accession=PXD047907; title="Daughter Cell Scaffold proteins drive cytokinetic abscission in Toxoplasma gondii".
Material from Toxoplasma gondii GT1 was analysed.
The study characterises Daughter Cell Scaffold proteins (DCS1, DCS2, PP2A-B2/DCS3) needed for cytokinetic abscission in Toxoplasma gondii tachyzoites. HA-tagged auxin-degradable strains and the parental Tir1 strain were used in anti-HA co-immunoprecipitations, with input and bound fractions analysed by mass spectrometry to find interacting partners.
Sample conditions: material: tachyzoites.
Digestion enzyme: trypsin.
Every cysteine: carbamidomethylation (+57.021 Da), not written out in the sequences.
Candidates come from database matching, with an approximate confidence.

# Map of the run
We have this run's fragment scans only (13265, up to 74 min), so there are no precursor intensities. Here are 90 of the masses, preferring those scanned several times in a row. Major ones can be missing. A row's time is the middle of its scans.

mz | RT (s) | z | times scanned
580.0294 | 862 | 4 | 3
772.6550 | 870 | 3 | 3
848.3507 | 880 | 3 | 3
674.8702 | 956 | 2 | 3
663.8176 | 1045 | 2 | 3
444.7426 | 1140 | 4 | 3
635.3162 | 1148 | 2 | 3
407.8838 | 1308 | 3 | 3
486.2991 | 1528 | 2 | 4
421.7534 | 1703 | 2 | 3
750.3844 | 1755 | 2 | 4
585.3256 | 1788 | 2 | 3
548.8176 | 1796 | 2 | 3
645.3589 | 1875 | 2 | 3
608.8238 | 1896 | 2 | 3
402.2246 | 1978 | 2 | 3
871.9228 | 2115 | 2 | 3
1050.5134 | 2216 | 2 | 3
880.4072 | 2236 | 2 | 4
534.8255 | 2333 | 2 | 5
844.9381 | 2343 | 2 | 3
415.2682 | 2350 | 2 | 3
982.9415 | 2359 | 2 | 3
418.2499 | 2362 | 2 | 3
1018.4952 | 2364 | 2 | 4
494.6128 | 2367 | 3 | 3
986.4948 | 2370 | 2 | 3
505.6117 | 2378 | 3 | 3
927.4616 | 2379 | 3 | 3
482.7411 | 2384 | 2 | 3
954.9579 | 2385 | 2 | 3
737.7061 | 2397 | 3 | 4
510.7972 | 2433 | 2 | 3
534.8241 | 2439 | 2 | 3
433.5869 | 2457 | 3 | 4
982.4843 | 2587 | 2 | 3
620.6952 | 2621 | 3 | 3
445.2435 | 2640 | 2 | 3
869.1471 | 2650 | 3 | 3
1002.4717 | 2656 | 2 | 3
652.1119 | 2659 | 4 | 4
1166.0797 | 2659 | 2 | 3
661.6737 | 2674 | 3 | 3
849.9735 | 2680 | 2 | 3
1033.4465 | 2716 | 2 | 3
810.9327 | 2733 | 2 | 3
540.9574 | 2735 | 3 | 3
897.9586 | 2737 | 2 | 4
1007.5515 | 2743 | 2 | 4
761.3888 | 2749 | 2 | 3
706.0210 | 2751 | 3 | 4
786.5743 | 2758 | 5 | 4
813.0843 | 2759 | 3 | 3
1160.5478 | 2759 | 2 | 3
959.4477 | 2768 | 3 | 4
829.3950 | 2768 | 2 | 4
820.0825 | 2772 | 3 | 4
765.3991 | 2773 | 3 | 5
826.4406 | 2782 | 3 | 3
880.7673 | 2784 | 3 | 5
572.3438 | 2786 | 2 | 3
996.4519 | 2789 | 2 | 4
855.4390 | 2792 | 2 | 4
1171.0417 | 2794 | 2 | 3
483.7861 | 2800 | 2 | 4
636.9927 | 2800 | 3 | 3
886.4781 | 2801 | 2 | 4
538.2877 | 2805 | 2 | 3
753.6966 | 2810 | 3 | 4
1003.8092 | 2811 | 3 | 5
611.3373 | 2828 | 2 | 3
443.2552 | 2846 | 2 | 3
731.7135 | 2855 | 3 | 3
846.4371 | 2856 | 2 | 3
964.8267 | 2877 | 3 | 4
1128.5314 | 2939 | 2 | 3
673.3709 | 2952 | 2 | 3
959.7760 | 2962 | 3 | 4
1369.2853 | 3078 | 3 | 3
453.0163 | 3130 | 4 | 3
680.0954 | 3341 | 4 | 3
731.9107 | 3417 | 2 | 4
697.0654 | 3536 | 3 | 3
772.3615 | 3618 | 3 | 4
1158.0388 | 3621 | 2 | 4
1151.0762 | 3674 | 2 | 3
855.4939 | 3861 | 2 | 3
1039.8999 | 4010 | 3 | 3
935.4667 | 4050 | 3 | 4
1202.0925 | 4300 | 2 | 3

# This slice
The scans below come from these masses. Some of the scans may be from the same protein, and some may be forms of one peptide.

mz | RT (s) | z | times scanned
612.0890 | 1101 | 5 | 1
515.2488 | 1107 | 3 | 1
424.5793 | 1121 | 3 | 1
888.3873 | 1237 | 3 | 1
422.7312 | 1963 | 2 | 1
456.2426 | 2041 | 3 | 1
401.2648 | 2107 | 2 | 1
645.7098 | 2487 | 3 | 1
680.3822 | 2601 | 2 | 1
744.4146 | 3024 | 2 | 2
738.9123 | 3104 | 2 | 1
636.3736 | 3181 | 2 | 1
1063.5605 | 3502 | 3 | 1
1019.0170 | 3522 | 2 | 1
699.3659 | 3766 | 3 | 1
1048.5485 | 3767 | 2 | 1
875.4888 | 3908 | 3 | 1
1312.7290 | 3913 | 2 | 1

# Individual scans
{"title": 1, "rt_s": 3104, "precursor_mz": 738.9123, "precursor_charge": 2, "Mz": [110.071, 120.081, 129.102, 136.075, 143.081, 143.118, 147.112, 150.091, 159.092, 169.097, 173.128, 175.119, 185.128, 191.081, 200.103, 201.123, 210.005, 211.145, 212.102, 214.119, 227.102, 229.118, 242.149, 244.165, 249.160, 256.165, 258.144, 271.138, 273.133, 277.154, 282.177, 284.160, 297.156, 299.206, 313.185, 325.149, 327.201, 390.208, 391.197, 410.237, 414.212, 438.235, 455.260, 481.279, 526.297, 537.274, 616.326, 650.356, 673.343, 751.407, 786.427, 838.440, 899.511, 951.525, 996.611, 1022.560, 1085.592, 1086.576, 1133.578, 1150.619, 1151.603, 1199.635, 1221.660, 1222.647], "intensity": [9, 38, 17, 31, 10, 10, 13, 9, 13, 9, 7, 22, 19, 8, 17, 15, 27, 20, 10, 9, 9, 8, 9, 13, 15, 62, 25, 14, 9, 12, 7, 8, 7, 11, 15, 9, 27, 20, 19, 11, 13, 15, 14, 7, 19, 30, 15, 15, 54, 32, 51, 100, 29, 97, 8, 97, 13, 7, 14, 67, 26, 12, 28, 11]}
Ion assignments: y1+ +R (175.119), y3+ +SQ (390.208), y4+ +F (537.274), y5+ +L (650.356), y6+ +T (751.407), y7+ +S (838.440), y8+ +L (951.525), y9+ +A (1022.560), y10+ +Q (1150.619), y11+ +A (1221.660), b2+ +AA (143.081), b3+ +L (256.165), b4+ +A (327.201), b5+ +Q (455.260), b6+ +A (526.297), b5-NH3+ (438.235), a4+ (299.206), int(LS-CO) (173.128), int(AL) (185.128), int(AQ) (200.103), int(LS) (201.123), int(AQA) (271.138), int(LAQ) (313.185), immonium F (120.081)
Top hit: AALAQALSTLFSQR
Assignment confidence: confident

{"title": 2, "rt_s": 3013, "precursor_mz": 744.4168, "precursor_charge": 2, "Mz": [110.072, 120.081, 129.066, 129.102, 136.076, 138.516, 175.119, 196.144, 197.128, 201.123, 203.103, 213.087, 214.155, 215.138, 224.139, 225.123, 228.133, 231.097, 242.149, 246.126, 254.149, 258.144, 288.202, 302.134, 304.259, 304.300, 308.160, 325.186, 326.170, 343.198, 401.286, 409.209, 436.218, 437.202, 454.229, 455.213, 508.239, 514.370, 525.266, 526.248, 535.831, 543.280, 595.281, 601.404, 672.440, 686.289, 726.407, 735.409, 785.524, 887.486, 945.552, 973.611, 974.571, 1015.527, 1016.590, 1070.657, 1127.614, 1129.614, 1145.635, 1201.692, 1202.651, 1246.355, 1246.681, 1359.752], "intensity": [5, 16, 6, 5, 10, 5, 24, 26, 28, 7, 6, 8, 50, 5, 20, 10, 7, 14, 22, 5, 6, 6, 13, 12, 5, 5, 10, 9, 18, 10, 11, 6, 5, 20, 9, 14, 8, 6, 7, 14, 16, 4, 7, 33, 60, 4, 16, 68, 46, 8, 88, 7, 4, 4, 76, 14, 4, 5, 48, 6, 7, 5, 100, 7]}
Ion assignments: y1+ +R (175.119), y2+ +L (288.202), y3+ +L (401.286), y4+ +L (514.370), y5+ +S (601.404), y6+ +A (672.440), y7+ +L (785.524), y8+ +C (945.552), y9+ +A (1016.590), y10+ +E (1145.635), y11+ +T (1246.681), y12+ +L (1359.752), b2+ +QL (242.149), b3+ +T (343.198), b5+ +EA (543.280), y10-H2O+ (1127.614), b2-H2O+ (224.139), b2-NH3+ (225.123), b3-H2O+ (325.186), b3-NH3+ (326.170), b4-H2O+ (454.229), b4-NH3+ (455.213), b5-H2O+ (525.266), b5-NH3+ (526.248), a2+ (214.155), p-H2O++ (735.409), int(LT-H2O) (197.128), int(SL) (201.123), int(TE-CO) (203.103), int(TE-H2O) (213.087), int(LT) (215.138), int(TE) (231.097), int(TEA) (302.134)
Top hit: QLTEACLASLLLR
Assignment confidence: confident

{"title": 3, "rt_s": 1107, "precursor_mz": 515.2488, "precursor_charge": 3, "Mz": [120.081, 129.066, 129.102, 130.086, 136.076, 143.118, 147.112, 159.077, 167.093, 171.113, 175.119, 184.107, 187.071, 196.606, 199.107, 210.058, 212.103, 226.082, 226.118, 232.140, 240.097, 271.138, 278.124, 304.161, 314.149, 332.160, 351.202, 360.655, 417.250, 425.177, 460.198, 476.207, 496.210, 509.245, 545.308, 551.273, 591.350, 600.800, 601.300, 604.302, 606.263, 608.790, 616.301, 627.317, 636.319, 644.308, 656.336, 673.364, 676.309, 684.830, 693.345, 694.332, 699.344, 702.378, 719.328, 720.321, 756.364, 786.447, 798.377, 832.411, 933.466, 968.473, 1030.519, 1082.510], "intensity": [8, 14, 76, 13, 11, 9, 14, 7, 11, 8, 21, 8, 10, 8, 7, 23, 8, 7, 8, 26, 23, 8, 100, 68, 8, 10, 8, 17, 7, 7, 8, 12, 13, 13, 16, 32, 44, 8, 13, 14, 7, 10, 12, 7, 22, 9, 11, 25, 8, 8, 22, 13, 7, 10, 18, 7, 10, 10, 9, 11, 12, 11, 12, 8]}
Ion assignments: y1+ +R (175.119), y2+ +G (232.140), y4+ +ED (476.207), y5+ +K (604.302), y6+ +D (719.328), y7+ +L (832.411), y8+ +T (933.466), y9+ +P (1030.519), y10++ +A (551.273), y11++ +D (608.790), y12++ +A (644.308), b2-NH3+ (240.097), b4-H2O+ (425.177), b5-H2O+ (496.210), b13-H2O++ (676.309), p-H2O+++ (509.245)
Top hit: QQADAPTLDKEDGR
Assignment confidence: confident

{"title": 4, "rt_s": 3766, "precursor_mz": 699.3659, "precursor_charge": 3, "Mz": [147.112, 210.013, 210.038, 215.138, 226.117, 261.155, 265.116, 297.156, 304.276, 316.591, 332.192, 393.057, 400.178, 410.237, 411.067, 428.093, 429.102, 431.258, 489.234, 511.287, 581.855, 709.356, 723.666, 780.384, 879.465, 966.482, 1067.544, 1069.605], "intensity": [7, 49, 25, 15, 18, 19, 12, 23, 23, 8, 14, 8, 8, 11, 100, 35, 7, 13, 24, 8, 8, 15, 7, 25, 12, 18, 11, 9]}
Ion assignments: y1+ +K (147.112), y2+ +N (261.155), y3+ +A (332.192), y4+ +V (431.258), y6+ +DY (709.356), y7+ +A (780.384), y8+ +V (879.465), y9+ +S (966.482), y10+ +T (1067.544), b4-H2O+ (489.234), a2+ (265.116), int(PQA) (297.156), int(PQAI) (410.237)
Top hit: EYLTPQAILTSVADYVANK
Assignment confidence: confident

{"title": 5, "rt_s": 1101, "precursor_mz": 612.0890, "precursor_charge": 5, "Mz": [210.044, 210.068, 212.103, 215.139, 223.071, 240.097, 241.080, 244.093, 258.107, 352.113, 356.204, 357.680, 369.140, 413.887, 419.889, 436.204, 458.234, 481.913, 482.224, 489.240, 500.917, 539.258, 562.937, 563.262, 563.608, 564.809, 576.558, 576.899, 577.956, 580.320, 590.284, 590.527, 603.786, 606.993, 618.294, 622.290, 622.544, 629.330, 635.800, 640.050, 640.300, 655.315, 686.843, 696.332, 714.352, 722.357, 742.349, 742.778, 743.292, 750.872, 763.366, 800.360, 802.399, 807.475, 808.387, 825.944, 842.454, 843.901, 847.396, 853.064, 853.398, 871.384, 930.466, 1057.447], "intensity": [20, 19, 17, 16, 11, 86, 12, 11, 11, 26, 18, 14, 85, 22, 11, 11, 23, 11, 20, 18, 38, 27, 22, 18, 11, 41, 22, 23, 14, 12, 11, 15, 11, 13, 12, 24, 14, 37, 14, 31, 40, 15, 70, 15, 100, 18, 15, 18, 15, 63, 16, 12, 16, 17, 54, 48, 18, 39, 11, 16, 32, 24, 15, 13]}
Ion assignments: y5+ (489.240), y7+ +PQ (714.352), y7++ (357.680), y8+ +K (842.454), y11++ +GTK (564.809), y12++ +E (629.330), y12+++ (419.889), y13++ +D (686.843), y13+++ (458.234), y14++ +A (722.357), y14+++ (481.913), y15++ +G (750.872), y15+++ (500.917), y16++ +D (808.387), y16+++ (539.258), y17++ +A (843.901), y17+++ (562.937), y25+++ (853.064), b2+ +EQ (258.107), y7-H2O+ (696.332), b2-H2O+ (240.097), b2-NH3+ (241.080), b3-H2O+ (369.140), b4-H2O+ (482.224), int(ADG) (244.093), int(AQR) (356.204), y25+++ M+1 (853.398)
Top hit: EQELAQRPSDSEADGADEGTKKPQGAGER
Assignment confidence: probable

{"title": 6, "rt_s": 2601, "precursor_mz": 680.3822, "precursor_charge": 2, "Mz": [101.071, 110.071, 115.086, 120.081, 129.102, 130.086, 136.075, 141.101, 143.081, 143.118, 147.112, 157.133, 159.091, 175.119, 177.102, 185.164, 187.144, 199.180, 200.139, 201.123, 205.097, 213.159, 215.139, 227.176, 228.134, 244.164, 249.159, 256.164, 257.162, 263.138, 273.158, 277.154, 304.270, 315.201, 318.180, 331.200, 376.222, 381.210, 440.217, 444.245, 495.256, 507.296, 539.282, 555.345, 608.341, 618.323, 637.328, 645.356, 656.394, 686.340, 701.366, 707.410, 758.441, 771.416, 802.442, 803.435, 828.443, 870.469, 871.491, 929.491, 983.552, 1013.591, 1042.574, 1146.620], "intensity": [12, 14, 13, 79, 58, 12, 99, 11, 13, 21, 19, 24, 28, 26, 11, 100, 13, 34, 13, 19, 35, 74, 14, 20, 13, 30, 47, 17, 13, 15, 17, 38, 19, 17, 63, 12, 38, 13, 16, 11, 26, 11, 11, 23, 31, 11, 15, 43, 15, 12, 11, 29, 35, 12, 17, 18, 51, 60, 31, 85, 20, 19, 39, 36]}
Ion assignments: y1+ +K (147.112), y2+ +P (244.164), y3+ +A (315.201), y4+ +E (444.245), y6+ +VL (656.394), y7+ +D (771.416), y8+ +G (828.443), y9+ +T (929.491), y10+ +L (1042.574), b2+ +FG (205.097), b3+ +L (318.180), b8+ (803.435), y1-H2O+ (129.102), y1-NH3+ (130.086), a2+ (177.102), immonium F (120.081)
Top hit: FGLLTGDVLEAPK
Assignment confidence: confident

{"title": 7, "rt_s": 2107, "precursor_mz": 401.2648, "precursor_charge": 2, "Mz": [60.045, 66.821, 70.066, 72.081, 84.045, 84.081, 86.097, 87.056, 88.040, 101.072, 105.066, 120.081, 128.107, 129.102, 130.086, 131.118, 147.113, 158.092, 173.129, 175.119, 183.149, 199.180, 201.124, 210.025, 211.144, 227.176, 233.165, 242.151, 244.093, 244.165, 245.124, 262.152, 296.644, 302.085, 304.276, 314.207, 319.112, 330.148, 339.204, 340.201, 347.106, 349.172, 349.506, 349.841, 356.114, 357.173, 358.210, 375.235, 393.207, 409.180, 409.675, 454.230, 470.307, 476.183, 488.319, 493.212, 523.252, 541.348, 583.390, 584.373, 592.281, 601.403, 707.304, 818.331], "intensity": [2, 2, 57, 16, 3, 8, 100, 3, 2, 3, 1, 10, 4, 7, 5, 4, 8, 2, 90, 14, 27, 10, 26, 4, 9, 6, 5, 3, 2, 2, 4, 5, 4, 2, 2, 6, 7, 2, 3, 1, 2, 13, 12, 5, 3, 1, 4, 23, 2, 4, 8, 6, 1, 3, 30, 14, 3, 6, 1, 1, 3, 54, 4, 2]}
Ion assignments: y1+ +R (175.119), y2+ +S (262.152), y3+ +L (375.235), y4+ +L (488.319), y5+ +L (601.403), b2+ +SI (201.124), b3+ +L (314.207), y1-NH3+ (158.092), y2-NH3+ (245.124), y3-NH3+ (358.210), y4-H2O+ (470.307), y5-H2O+ (583.390), y5-NH3+ (584.373), a1+ (60.045), a2+ (173.129), int(IL-CO) (199.180), int(IL) (227.176), immonium L/I (86.097)
Top hit: SILLLSR
Assignment confidence: likely
Alternatives: SLLLLSR [unlikely]
Leucine and isoleucine cannot be told apart here.

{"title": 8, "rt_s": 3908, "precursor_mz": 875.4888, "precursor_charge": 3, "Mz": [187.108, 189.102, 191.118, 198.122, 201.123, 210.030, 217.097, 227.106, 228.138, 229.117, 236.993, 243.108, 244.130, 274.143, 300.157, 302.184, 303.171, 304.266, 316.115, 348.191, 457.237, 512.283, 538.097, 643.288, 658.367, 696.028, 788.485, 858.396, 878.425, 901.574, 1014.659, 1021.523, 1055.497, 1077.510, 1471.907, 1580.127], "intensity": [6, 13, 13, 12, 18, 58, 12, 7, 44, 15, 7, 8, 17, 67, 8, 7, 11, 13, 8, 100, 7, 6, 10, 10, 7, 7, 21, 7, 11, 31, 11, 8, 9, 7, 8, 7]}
Ion assignments: y8+ (788.485), y9+ +I (901.574), y10+ +I (1014.659), b2+ +DL (229.117), b3+ +A (300.157), b6+ +EDV (643.288), b10+ (1055.497), a2+ (201.123), int(AED) (316.115), int(LTNQ) (457.237)
Top hit: DLAEDVLGNQVLTNQIIGSTVLALK
Assignment confidence: probable

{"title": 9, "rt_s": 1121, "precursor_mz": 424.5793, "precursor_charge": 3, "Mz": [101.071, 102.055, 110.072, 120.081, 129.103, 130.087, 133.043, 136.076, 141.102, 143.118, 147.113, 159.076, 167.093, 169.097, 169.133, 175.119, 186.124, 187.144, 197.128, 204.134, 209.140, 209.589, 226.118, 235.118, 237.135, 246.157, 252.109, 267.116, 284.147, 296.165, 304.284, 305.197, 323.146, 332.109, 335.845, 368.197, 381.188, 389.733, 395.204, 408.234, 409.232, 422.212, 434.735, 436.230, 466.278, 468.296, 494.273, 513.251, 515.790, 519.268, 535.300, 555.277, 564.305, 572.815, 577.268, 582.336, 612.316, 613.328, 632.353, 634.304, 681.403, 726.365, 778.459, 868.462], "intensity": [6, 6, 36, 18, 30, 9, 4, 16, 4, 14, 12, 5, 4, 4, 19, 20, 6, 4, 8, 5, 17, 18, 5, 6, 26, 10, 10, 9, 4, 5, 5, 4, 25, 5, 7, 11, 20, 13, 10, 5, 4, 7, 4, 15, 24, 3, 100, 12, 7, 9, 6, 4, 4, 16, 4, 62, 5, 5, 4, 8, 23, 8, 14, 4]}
Ion assignments: y1+ +K (147.113), y4+ +HAI (468.296), y6+ +GG (582.336), y7+ +V (681.403), y8+ +P (778.459), y8++ (389.733), b2+ +HV (237.135), b4+ +SG (381.188), b5+ +L (494.273), b6++ +P (296.165), y1-H2O+ (129.103), y1-NH3+ (130.087), y10-NH3++ (466.278), a2+ (209.140), int(PV-CO) (169.133), int(PV) (197.128), int(GGH) (252.109), int(GGHA) (323.146), int(PVGGHA) (519.268), immonium H (110.072)
Top hit: HVSGLPVGGHAIK
Assignment confidence: confident

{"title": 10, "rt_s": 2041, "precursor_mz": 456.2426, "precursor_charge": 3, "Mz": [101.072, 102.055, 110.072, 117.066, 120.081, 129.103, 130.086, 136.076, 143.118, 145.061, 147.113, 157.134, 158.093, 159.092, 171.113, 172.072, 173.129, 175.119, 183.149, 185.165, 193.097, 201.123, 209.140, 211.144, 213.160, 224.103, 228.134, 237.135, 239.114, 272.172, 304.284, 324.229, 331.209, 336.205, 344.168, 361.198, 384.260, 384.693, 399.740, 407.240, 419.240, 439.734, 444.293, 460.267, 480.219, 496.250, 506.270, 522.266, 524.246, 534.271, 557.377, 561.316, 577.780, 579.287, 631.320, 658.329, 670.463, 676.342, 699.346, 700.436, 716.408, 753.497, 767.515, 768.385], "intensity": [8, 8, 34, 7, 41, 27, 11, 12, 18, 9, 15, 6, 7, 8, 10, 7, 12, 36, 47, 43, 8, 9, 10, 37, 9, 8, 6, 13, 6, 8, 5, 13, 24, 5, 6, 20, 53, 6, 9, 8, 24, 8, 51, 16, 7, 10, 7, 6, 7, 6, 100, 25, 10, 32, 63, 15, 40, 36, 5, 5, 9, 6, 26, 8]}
Ion assignments: y1+ +R (175.119), y2+ +W (361.198), y3+ +V (460.267), y4+ +T (561.316), y5+ +D (676.342), b2+ +HV (237.135), b3+ +V (336.205), b4+ +A (407.240), y1-NH3+ (158.093), y2-NH3+ (344.168), y5-H2O+ (658.329), a2+ (209.140), immonium H (110.072), immonium W (159.092)
Top hit: HVVANGLDTVWR
Assignment confidence: likely
Alternatives: LVGLDTHPDFPR [unlikely]
More than one peptide fits the precursor and some of the fragments.

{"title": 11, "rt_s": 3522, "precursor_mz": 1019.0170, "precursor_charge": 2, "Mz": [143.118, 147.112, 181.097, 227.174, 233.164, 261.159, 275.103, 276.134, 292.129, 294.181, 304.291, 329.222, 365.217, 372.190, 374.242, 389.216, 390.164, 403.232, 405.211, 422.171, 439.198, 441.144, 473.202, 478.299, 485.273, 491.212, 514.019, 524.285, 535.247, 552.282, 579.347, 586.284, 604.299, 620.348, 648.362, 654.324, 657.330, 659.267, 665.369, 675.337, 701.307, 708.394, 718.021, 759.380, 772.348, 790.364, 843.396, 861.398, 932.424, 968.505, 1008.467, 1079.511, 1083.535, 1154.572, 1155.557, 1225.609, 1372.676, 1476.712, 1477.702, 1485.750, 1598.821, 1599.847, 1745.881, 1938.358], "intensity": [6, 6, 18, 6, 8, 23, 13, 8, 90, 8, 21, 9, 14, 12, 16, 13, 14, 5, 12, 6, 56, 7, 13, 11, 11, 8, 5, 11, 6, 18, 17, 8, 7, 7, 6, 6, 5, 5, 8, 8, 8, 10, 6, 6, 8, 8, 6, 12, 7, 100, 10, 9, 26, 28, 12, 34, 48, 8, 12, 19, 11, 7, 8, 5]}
Ion assignments: y1+ +K (147.112), y2+ +F (294.181), y3+ +A (365.217), y4+ +I (478.299), y5+ +T (579.347), y6+ +E (708.394), y8+ +PY (968.505), y9+ +D (1083.535), y10+ +A (1154.572), y11+ +A (1225.609), y12+ +F (1372.676), y13+ +L (1485.750), y14+ +L (1598.821), b2+ +YQ (292.129), b3+ +F (439.198), b4+ +L (552.282), b5+ +L (665.369), y11-H2O++ (604.299), b2-NH3+ (275.103), b3-NH3+ (422.171), b4-NH3+ (535.247), a4+ (524.285), int(LL) (227.174), int(FL-CO) (233.164), int(FL) (261.159), int(QF) (276.134), int(FLL) (374.242), int(QFL) (389.216), int(PYE) (390.164), int(LFAA) (403.232), int(PYET) (491.212), int(PYETIA) (675.337)
Top hit: YQFLLFAADPYETIAFK
Assignment confidence: confident

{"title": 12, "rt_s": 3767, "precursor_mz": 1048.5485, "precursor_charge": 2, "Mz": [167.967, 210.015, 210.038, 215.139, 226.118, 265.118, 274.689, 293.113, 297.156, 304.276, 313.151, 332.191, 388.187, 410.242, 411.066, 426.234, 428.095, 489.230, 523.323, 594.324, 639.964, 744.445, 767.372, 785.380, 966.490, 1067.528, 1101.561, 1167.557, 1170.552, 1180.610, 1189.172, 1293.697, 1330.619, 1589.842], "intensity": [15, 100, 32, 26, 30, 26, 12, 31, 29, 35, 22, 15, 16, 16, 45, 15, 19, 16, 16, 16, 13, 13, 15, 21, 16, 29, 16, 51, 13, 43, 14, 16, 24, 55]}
The same neutral mass as scan 4, at another charge and at about the same time. The peaks in common include that scan's y3+, y9+ and y10+.
Ion assignments: y3+ +ANK (332.191), y5+ +YV (594.324), y9+ (966.490), y10+ +T (1067.528), y11+ +L (1180.610), y12+ +I (1293.697), y15+ +PQA (1589.842), b2+ +EY (293.113), b3-H2O+ (388.187), b4-H2O+ (489.230), b7-H2O+ (785.380), a2+ (265.118), int(PQA) (297.156), int(PQAIL) (523.323)
Top hit: EYLTPQAILTSVADYVANK
Assignment confidence: probable

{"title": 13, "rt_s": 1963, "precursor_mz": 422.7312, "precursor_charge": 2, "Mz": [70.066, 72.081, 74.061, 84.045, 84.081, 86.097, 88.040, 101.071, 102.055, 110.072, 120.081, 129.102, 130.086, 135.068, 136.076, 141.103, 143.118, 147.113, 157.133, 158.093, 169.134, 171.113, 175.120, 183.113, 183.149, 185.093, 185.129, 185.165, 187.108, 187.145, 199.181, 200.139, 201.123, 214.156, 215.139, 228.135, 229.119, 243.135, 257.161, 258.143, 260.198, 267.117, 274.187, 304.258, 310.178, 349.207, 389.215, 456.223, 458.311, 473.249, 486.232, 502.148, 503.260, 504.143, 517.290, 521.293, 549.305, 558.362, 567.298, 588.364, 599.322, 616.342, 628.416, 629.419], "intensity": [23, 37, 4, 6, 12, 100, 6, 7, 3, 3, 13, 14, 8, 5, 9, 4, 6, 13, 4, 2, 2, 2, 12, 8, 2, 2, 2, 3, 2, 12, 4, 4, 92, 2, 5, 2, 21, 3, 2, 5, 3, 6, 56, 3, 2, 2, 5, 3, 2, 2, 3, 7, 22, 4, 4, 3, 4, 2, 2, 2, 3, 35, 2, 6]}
Ion assignments: y1+ +R (175.120), y2+ +V (274.187), y3+ +D (389.215), y4+ +N (503.260), y5+ +L (616.342), b2+ +DL (229.119), y1-NH3+ (158.093), y2-NH3+ (257.161), y4-NH3+ (486.232), a1+ (88.040), a2+ (201.123), int(LN-CO) (200.139), int(LN) (228.135), immonium V (72.081), immonium L/I (86.097)
Top hit: DLLNDVR
Assignment confidence: confident

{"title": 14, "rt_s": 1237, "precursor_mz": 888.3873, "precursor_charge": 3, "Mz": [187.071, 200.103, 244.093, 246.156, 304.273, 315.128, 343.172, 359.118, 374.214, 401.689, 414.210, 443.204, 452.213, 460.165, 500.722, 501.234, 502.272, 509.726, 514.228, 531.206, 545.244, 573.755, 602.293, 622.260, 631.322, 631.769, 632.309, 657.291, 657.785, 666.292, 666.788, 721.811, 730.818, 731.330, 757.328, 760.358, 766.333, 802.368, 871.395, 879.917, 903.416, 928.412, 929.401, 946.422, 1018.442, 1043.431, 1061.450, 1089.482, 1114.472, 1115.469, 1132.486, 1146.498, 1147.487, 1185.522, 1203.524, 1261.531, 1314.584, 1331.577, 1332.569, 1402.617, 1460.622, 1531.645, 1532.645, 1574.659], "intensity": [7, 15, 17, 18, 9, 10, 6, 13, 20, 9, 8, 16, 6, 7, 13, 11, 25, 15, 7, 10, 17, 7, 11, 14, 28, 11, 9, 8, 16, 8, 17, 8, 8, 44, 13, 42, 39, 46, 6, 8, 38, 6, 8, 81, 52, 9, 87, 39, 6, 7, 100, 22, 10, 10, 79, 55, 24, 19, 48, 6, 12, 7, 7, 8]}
Ion assignments: y2+ +AR (246.156), y3+ +Q (374.214), y4+ +Q (502.272), y5+ +E (631.322), y6+ +E (760.358), y8+ +GE (946.422), y9+ +D (1061.450), y10+ +A (1132.486), y11+ +A (1203.524), y12+ +Q (1331.577), y12++ (666.292), y13+ +A (1402.617), y15+ +GD (1574.659), b3+ +RGE (343.172), b4+ +A (414.210), b6+ +ST (602.293), b7+ +E (731.330), b8+ +A (802.368), b8++ (401.689), b9+ +T (903.416), b9++ (452.213), b10+ +D (1018.442), b10++ (509.726), b11+ +A (1089.482), b11++ (545.244), b12+ +G (1146.498), b12++ (573.755), b13+ +D (1261.531), b14+ +A (1332.569), b14++ (666.788), b15+ +Q (1460.622), b15++ (730.818), b16+ +A (1531.645), b16++ (766.333), y7-H2O+ (871.395), y8-H2O+ (928.412), y8-NH3+ (929.401), y9-H2O+ (1043.431), y10-H2O+ (1114.472), y10-NH3+ (1115.469), y11-H2O+ (1185.522), y12-H2O++ (657.291), b9-H2O++ (443.204), b10-H2O++ (500.722), b13-H2O++ (622.260), b14-H2O++ (657.785), b15-H2O++ (721.811), b16-H2O++ (757.328), int(GE) (187.071), int(AQ) (200.103), int(DAG) (244.093), int(DAQ) (315.128), int(DAGD) (359.118), b16+ M+1 (1532.645)
Top hit: RGEASTEATDAGDAQAADGEEEQQAR
Assignment confidence: confident

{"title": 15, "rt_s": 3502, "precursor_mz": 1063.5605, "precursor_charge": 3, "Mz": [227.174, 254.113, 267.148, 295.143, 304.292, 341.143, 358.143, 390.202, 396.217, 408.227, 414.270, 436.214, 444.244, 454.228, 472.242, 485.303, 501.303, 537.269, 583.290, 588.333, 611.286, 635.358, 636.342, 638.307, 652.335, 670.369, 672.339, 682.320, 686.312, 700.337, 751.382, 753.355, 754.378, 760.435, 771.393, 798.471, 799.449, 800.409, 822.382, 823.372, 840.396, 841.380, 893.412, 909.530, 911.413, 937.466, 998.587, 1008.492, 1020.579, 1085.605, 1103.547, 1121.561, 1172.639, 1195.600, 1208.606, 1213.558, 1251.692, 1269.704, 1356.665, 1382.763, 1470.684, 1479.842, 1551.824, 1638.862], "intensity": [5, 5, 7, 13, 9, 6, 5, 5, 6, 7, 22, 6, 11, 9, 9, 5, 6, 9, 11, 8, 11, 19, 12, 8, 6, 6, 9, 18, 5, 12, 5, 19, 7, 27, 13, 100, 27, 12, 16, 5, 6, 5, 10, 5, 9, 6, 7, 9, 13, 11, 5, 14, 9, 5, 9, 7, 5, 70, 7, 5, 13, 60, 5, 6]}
Ion assignments: y4+ (414.270), y5+ +S (501.303), y6+ +S (588.333), y8+ +PL (798.471), y10+ +SI (998.587), y12+ +SS (1172.639), y13+ +P (1269.704), y13++ (635.358), y15+ +PL (1479.842), b2+ +FF (295.143), b3+ +L (408.227), b4+ +E (537.269), b5+ +Y (700.337), b10+ (1213.558), y13-H2O+ (1251.692), b5-H2O+ (682.320), a2+ (267.148), a5+ (672.339), int(PME) (358.143), int(FLE) (390.202), int(PSSSI) (472.242), int(PMEGPV) (611.286)
Top hit: FFLEYVPMEGPVAASAPLPSSSIPLSSPLGK
Assignment confidence: confident

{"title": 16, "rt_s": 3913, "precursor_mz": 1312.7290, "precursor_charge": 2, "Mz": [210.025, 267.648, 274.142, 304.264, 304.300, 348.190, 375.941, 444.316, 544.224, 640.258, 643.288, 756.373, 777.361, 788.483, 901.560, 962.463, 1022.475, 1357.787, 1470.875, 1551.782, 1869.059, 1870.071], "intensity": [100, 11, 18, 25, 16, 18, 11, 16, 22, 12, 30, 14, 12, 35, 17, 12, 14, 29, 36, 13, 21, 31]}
The same neutral mass as scan 8, at another charge and at about the same time. The peaks in common include that scan's b6+, y8+ and y9+.
Ion assignments: y4+ (444.316), y8+ (788.483), y9+ +I (901.560), y13+ (1357.787), y14+ +L (1470.875), y18+ (1869.059), b5+ (544.224), b6+ +V (643.288), b7+ +L (756.373), y18+ M+1 (1870.071)
Top hit: DLAEDVLGNQVLTNQIIGSTVLALK
Assignment confidence: probable

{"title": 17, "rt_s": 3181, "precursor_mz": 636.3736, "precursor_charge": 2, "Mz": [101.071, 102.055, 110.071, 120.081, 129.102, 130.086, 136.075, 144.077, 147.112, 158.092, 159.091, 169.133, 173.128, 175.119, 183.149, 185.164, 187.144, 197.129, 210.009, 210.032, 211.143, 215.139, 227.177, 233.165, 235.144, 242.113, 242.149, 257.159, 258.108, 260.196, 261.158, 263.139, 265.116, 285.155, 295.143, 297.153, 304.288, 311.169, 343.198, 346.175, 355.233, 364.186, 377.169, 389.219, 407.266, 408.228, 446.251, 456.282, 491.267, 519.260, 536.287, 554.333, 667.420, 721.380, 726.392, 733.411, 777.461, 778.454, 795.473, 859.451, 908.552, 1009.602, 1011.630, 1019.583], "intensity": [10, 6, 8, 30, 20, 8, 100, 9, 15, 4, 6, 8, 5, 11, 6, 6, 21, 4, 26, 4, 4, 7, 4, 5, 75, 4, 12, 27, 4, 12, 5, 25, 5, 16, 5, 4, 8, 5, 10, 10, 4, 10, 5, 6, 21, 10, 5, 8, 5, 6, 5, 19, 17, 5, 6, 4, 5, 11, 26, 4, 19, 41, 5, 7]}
Ion assignments: y1+ +K (147.112), y2+ +L (260.196), y3+ +F (407.266), y4+ +F (554.333), y5+ +L (667.420), y6+ +Q (795.473), y7+ +I (908.552), y8+ +T (1009.602), b2+ +VY (263.139), b3+ +T (364.186), y1-H2O+ (129.102), y1-NH3+ (130.086), y6-NH3+ (778.454), b3-H2O+ (346.175), a2+ (235.144), int(TI-CO) (187.144), int(TI-H2O) (197.129), int(TI) (215.139), int(LF-CO) (233.165), int(IQ) (242.149), int(LF) (261.158), int(YT) (265.116), int(FF) (295.143), int(TIQ) (343.198), int(IQL) (355.233), int(QLF) (389.219), int(LFF) (408.228), int(TIQL) (456.282), int(QLFF) (536.287), immonium Q (101.071), immonium F (120.081), immonium Y (136.075)
Top hit: VYTIQLFFLK
Assignment confidence: confident

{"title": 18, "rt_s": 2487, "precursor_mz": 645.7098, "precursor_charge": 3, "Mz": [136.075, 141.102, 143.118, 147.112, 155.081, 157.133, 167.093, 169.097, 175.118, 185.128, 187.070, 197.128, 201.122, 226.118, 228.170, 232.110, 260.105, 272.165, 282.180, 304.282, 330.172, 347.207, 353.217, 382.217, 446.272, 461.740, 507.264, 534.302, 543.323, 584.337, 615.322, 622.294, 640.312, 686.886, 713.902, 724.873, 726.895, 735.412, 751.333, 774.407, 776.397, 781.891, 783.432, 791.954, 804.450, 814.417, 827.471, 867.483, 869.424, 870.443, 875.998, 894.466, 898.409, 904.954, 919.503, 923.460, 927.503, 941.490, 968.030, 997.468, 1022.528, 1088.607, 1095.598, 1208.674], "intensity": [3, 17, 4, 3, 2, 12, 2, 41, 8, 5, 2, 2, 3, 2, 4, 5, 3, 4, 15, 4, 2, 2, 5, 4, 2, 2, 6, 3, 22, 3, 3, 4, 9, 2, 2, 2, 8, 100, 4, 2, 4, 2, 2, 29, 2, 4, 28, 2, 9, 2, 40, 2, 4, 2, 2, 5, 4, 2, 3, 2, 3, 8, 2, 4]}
Ion assignments: y1+ +R (175.118), y4+ +VTA (446.272), y5+ +P (543.323), y5++ (272.165), y10+ (1088.607), y12++ +QR (686.886), y13++ +P (735.412), y14++ +L (791.954), y15++ +A (827.471), y16++ +P (875.998), y16+++ (584.337), b2+ +AL (185.128), b3+ +P (282.180), b4+ +A (353.217), y13-NH3++ (726.895), y16-NH3++ (867.483), a2+ (157.133), int(PA-CO) (141.102), int(PA) (169.097), int(PV) (197.128), int(VT) (201.122), int(PQ) (226.118), int(PQR) (382.217)
Top hit: ALPALPQRPTSFLPVTAR
Assignment confidence: confident

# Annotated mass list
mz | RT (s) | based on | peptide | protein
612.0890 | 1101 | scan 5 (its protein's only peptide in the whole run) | EQELAQRPSDSEADGADEGTKKPQGAGER | Putative mitochondrial inner membrane translocase TIM44 (S7UXS1) (rests on one peptide)
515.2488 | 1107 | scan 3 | QQADAPTLDKEDGR | Putative Superkiller viralicidic activity 2 family 2 (S7UNI4)
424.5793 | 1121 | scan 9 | HVSGLPVGGHAIK | Cathepsin B (S7W8W7)
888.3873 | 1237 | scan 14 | RGEASTEATDAGDAQAADGEEEQQAR | Putative Superkiller viralicidic activity 2 family 2 (S7UNI4)
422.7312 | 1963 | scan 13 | DLLNDVR | XPG N-terminal domain-containing protein (S7UVX9)
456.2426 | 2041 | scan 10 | HVVANGLDTVWR (uncertain) | -
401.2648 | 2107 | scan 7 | SILLLSR (I or L uncertain) | XPG N-terminal domain-containing protein (S7UVX9)
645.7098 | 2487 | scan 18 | ALPALPQRPTSFLPVTAR | Putative splicing factor 3A subunit 2 (A0A125YVA9)
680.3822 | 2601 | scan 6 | FGLLTGDVLEAPK | XPG N-terminal domain-containing protein (S7UVX9)
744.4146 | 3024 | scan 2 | QLTEACLASLLLR | XPG N-terminal domain-containing protein (S7UVX9)
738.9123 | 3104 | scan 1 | AALAQALSTLFSQR | Uncharacterized protein (S7UT46)
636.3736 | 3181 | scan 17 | VYTIQLFFLK | Putative splicing factor 3A subunit 2 (A0A125YVA9)
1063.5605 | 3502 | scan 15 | FFLEYVPMEGPVAASAPLPSSSIPLSSPLGK | XPG N-terminal domain-containing protein (S7UVX9)
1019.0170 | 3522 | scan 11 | YQFLLFAADPYETIAFK | Putative splicing factor 3A subunit 2 (A0A125YVA9)
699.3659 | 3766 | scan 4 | EYLTPQAILTSVADYVANK | Uncharacterized protein (S7UT46)
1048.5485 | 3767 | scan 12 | EYLTPQAILTSVADYVANK | Uncharacterized protein (S7UT46)
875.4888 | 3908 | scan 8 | DLAEDVLGNQVLTNQIIGSTVLALK | Uncharacterized protein (S7UT46)
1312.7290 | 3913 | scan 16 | DLAEDVLGNQVLTNQIIGSTVLALK | Uncharacterized protein (S7UT46)

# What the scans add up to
- Scans 1, 4, 8, 12 and 16: 3 peptides of Uncharacterized protein (TGGT1_309600, S7UT46). These scans cover residues 311-335, 849-862 and 916-934 of its 960 residues.
- Scans 2, 6, 7, 13 and 15: 5 peptides of XPG N-terminal domain-containing protein (TGGT1_212250, S7UVX9). These scans cover residues 364-370, 535-547, 570-576, 615-627 and 663-693 of its 767 residues.
- Scans 3 and 14: 2 peptides of Putative Superkiller viralicidic activity 2 family 2 (TGGT1_213770, S7UNI4). These scans cover residues 164-203 of its 1206 residues.
- Scans 11, 17 and 18: 3 peptides of Putative splicing factor 3A subunit 2 (TGGT1_228000, A0A125YVA9). These scans cover residues 171-187, 210-219 and 224-241 of its 242 residues.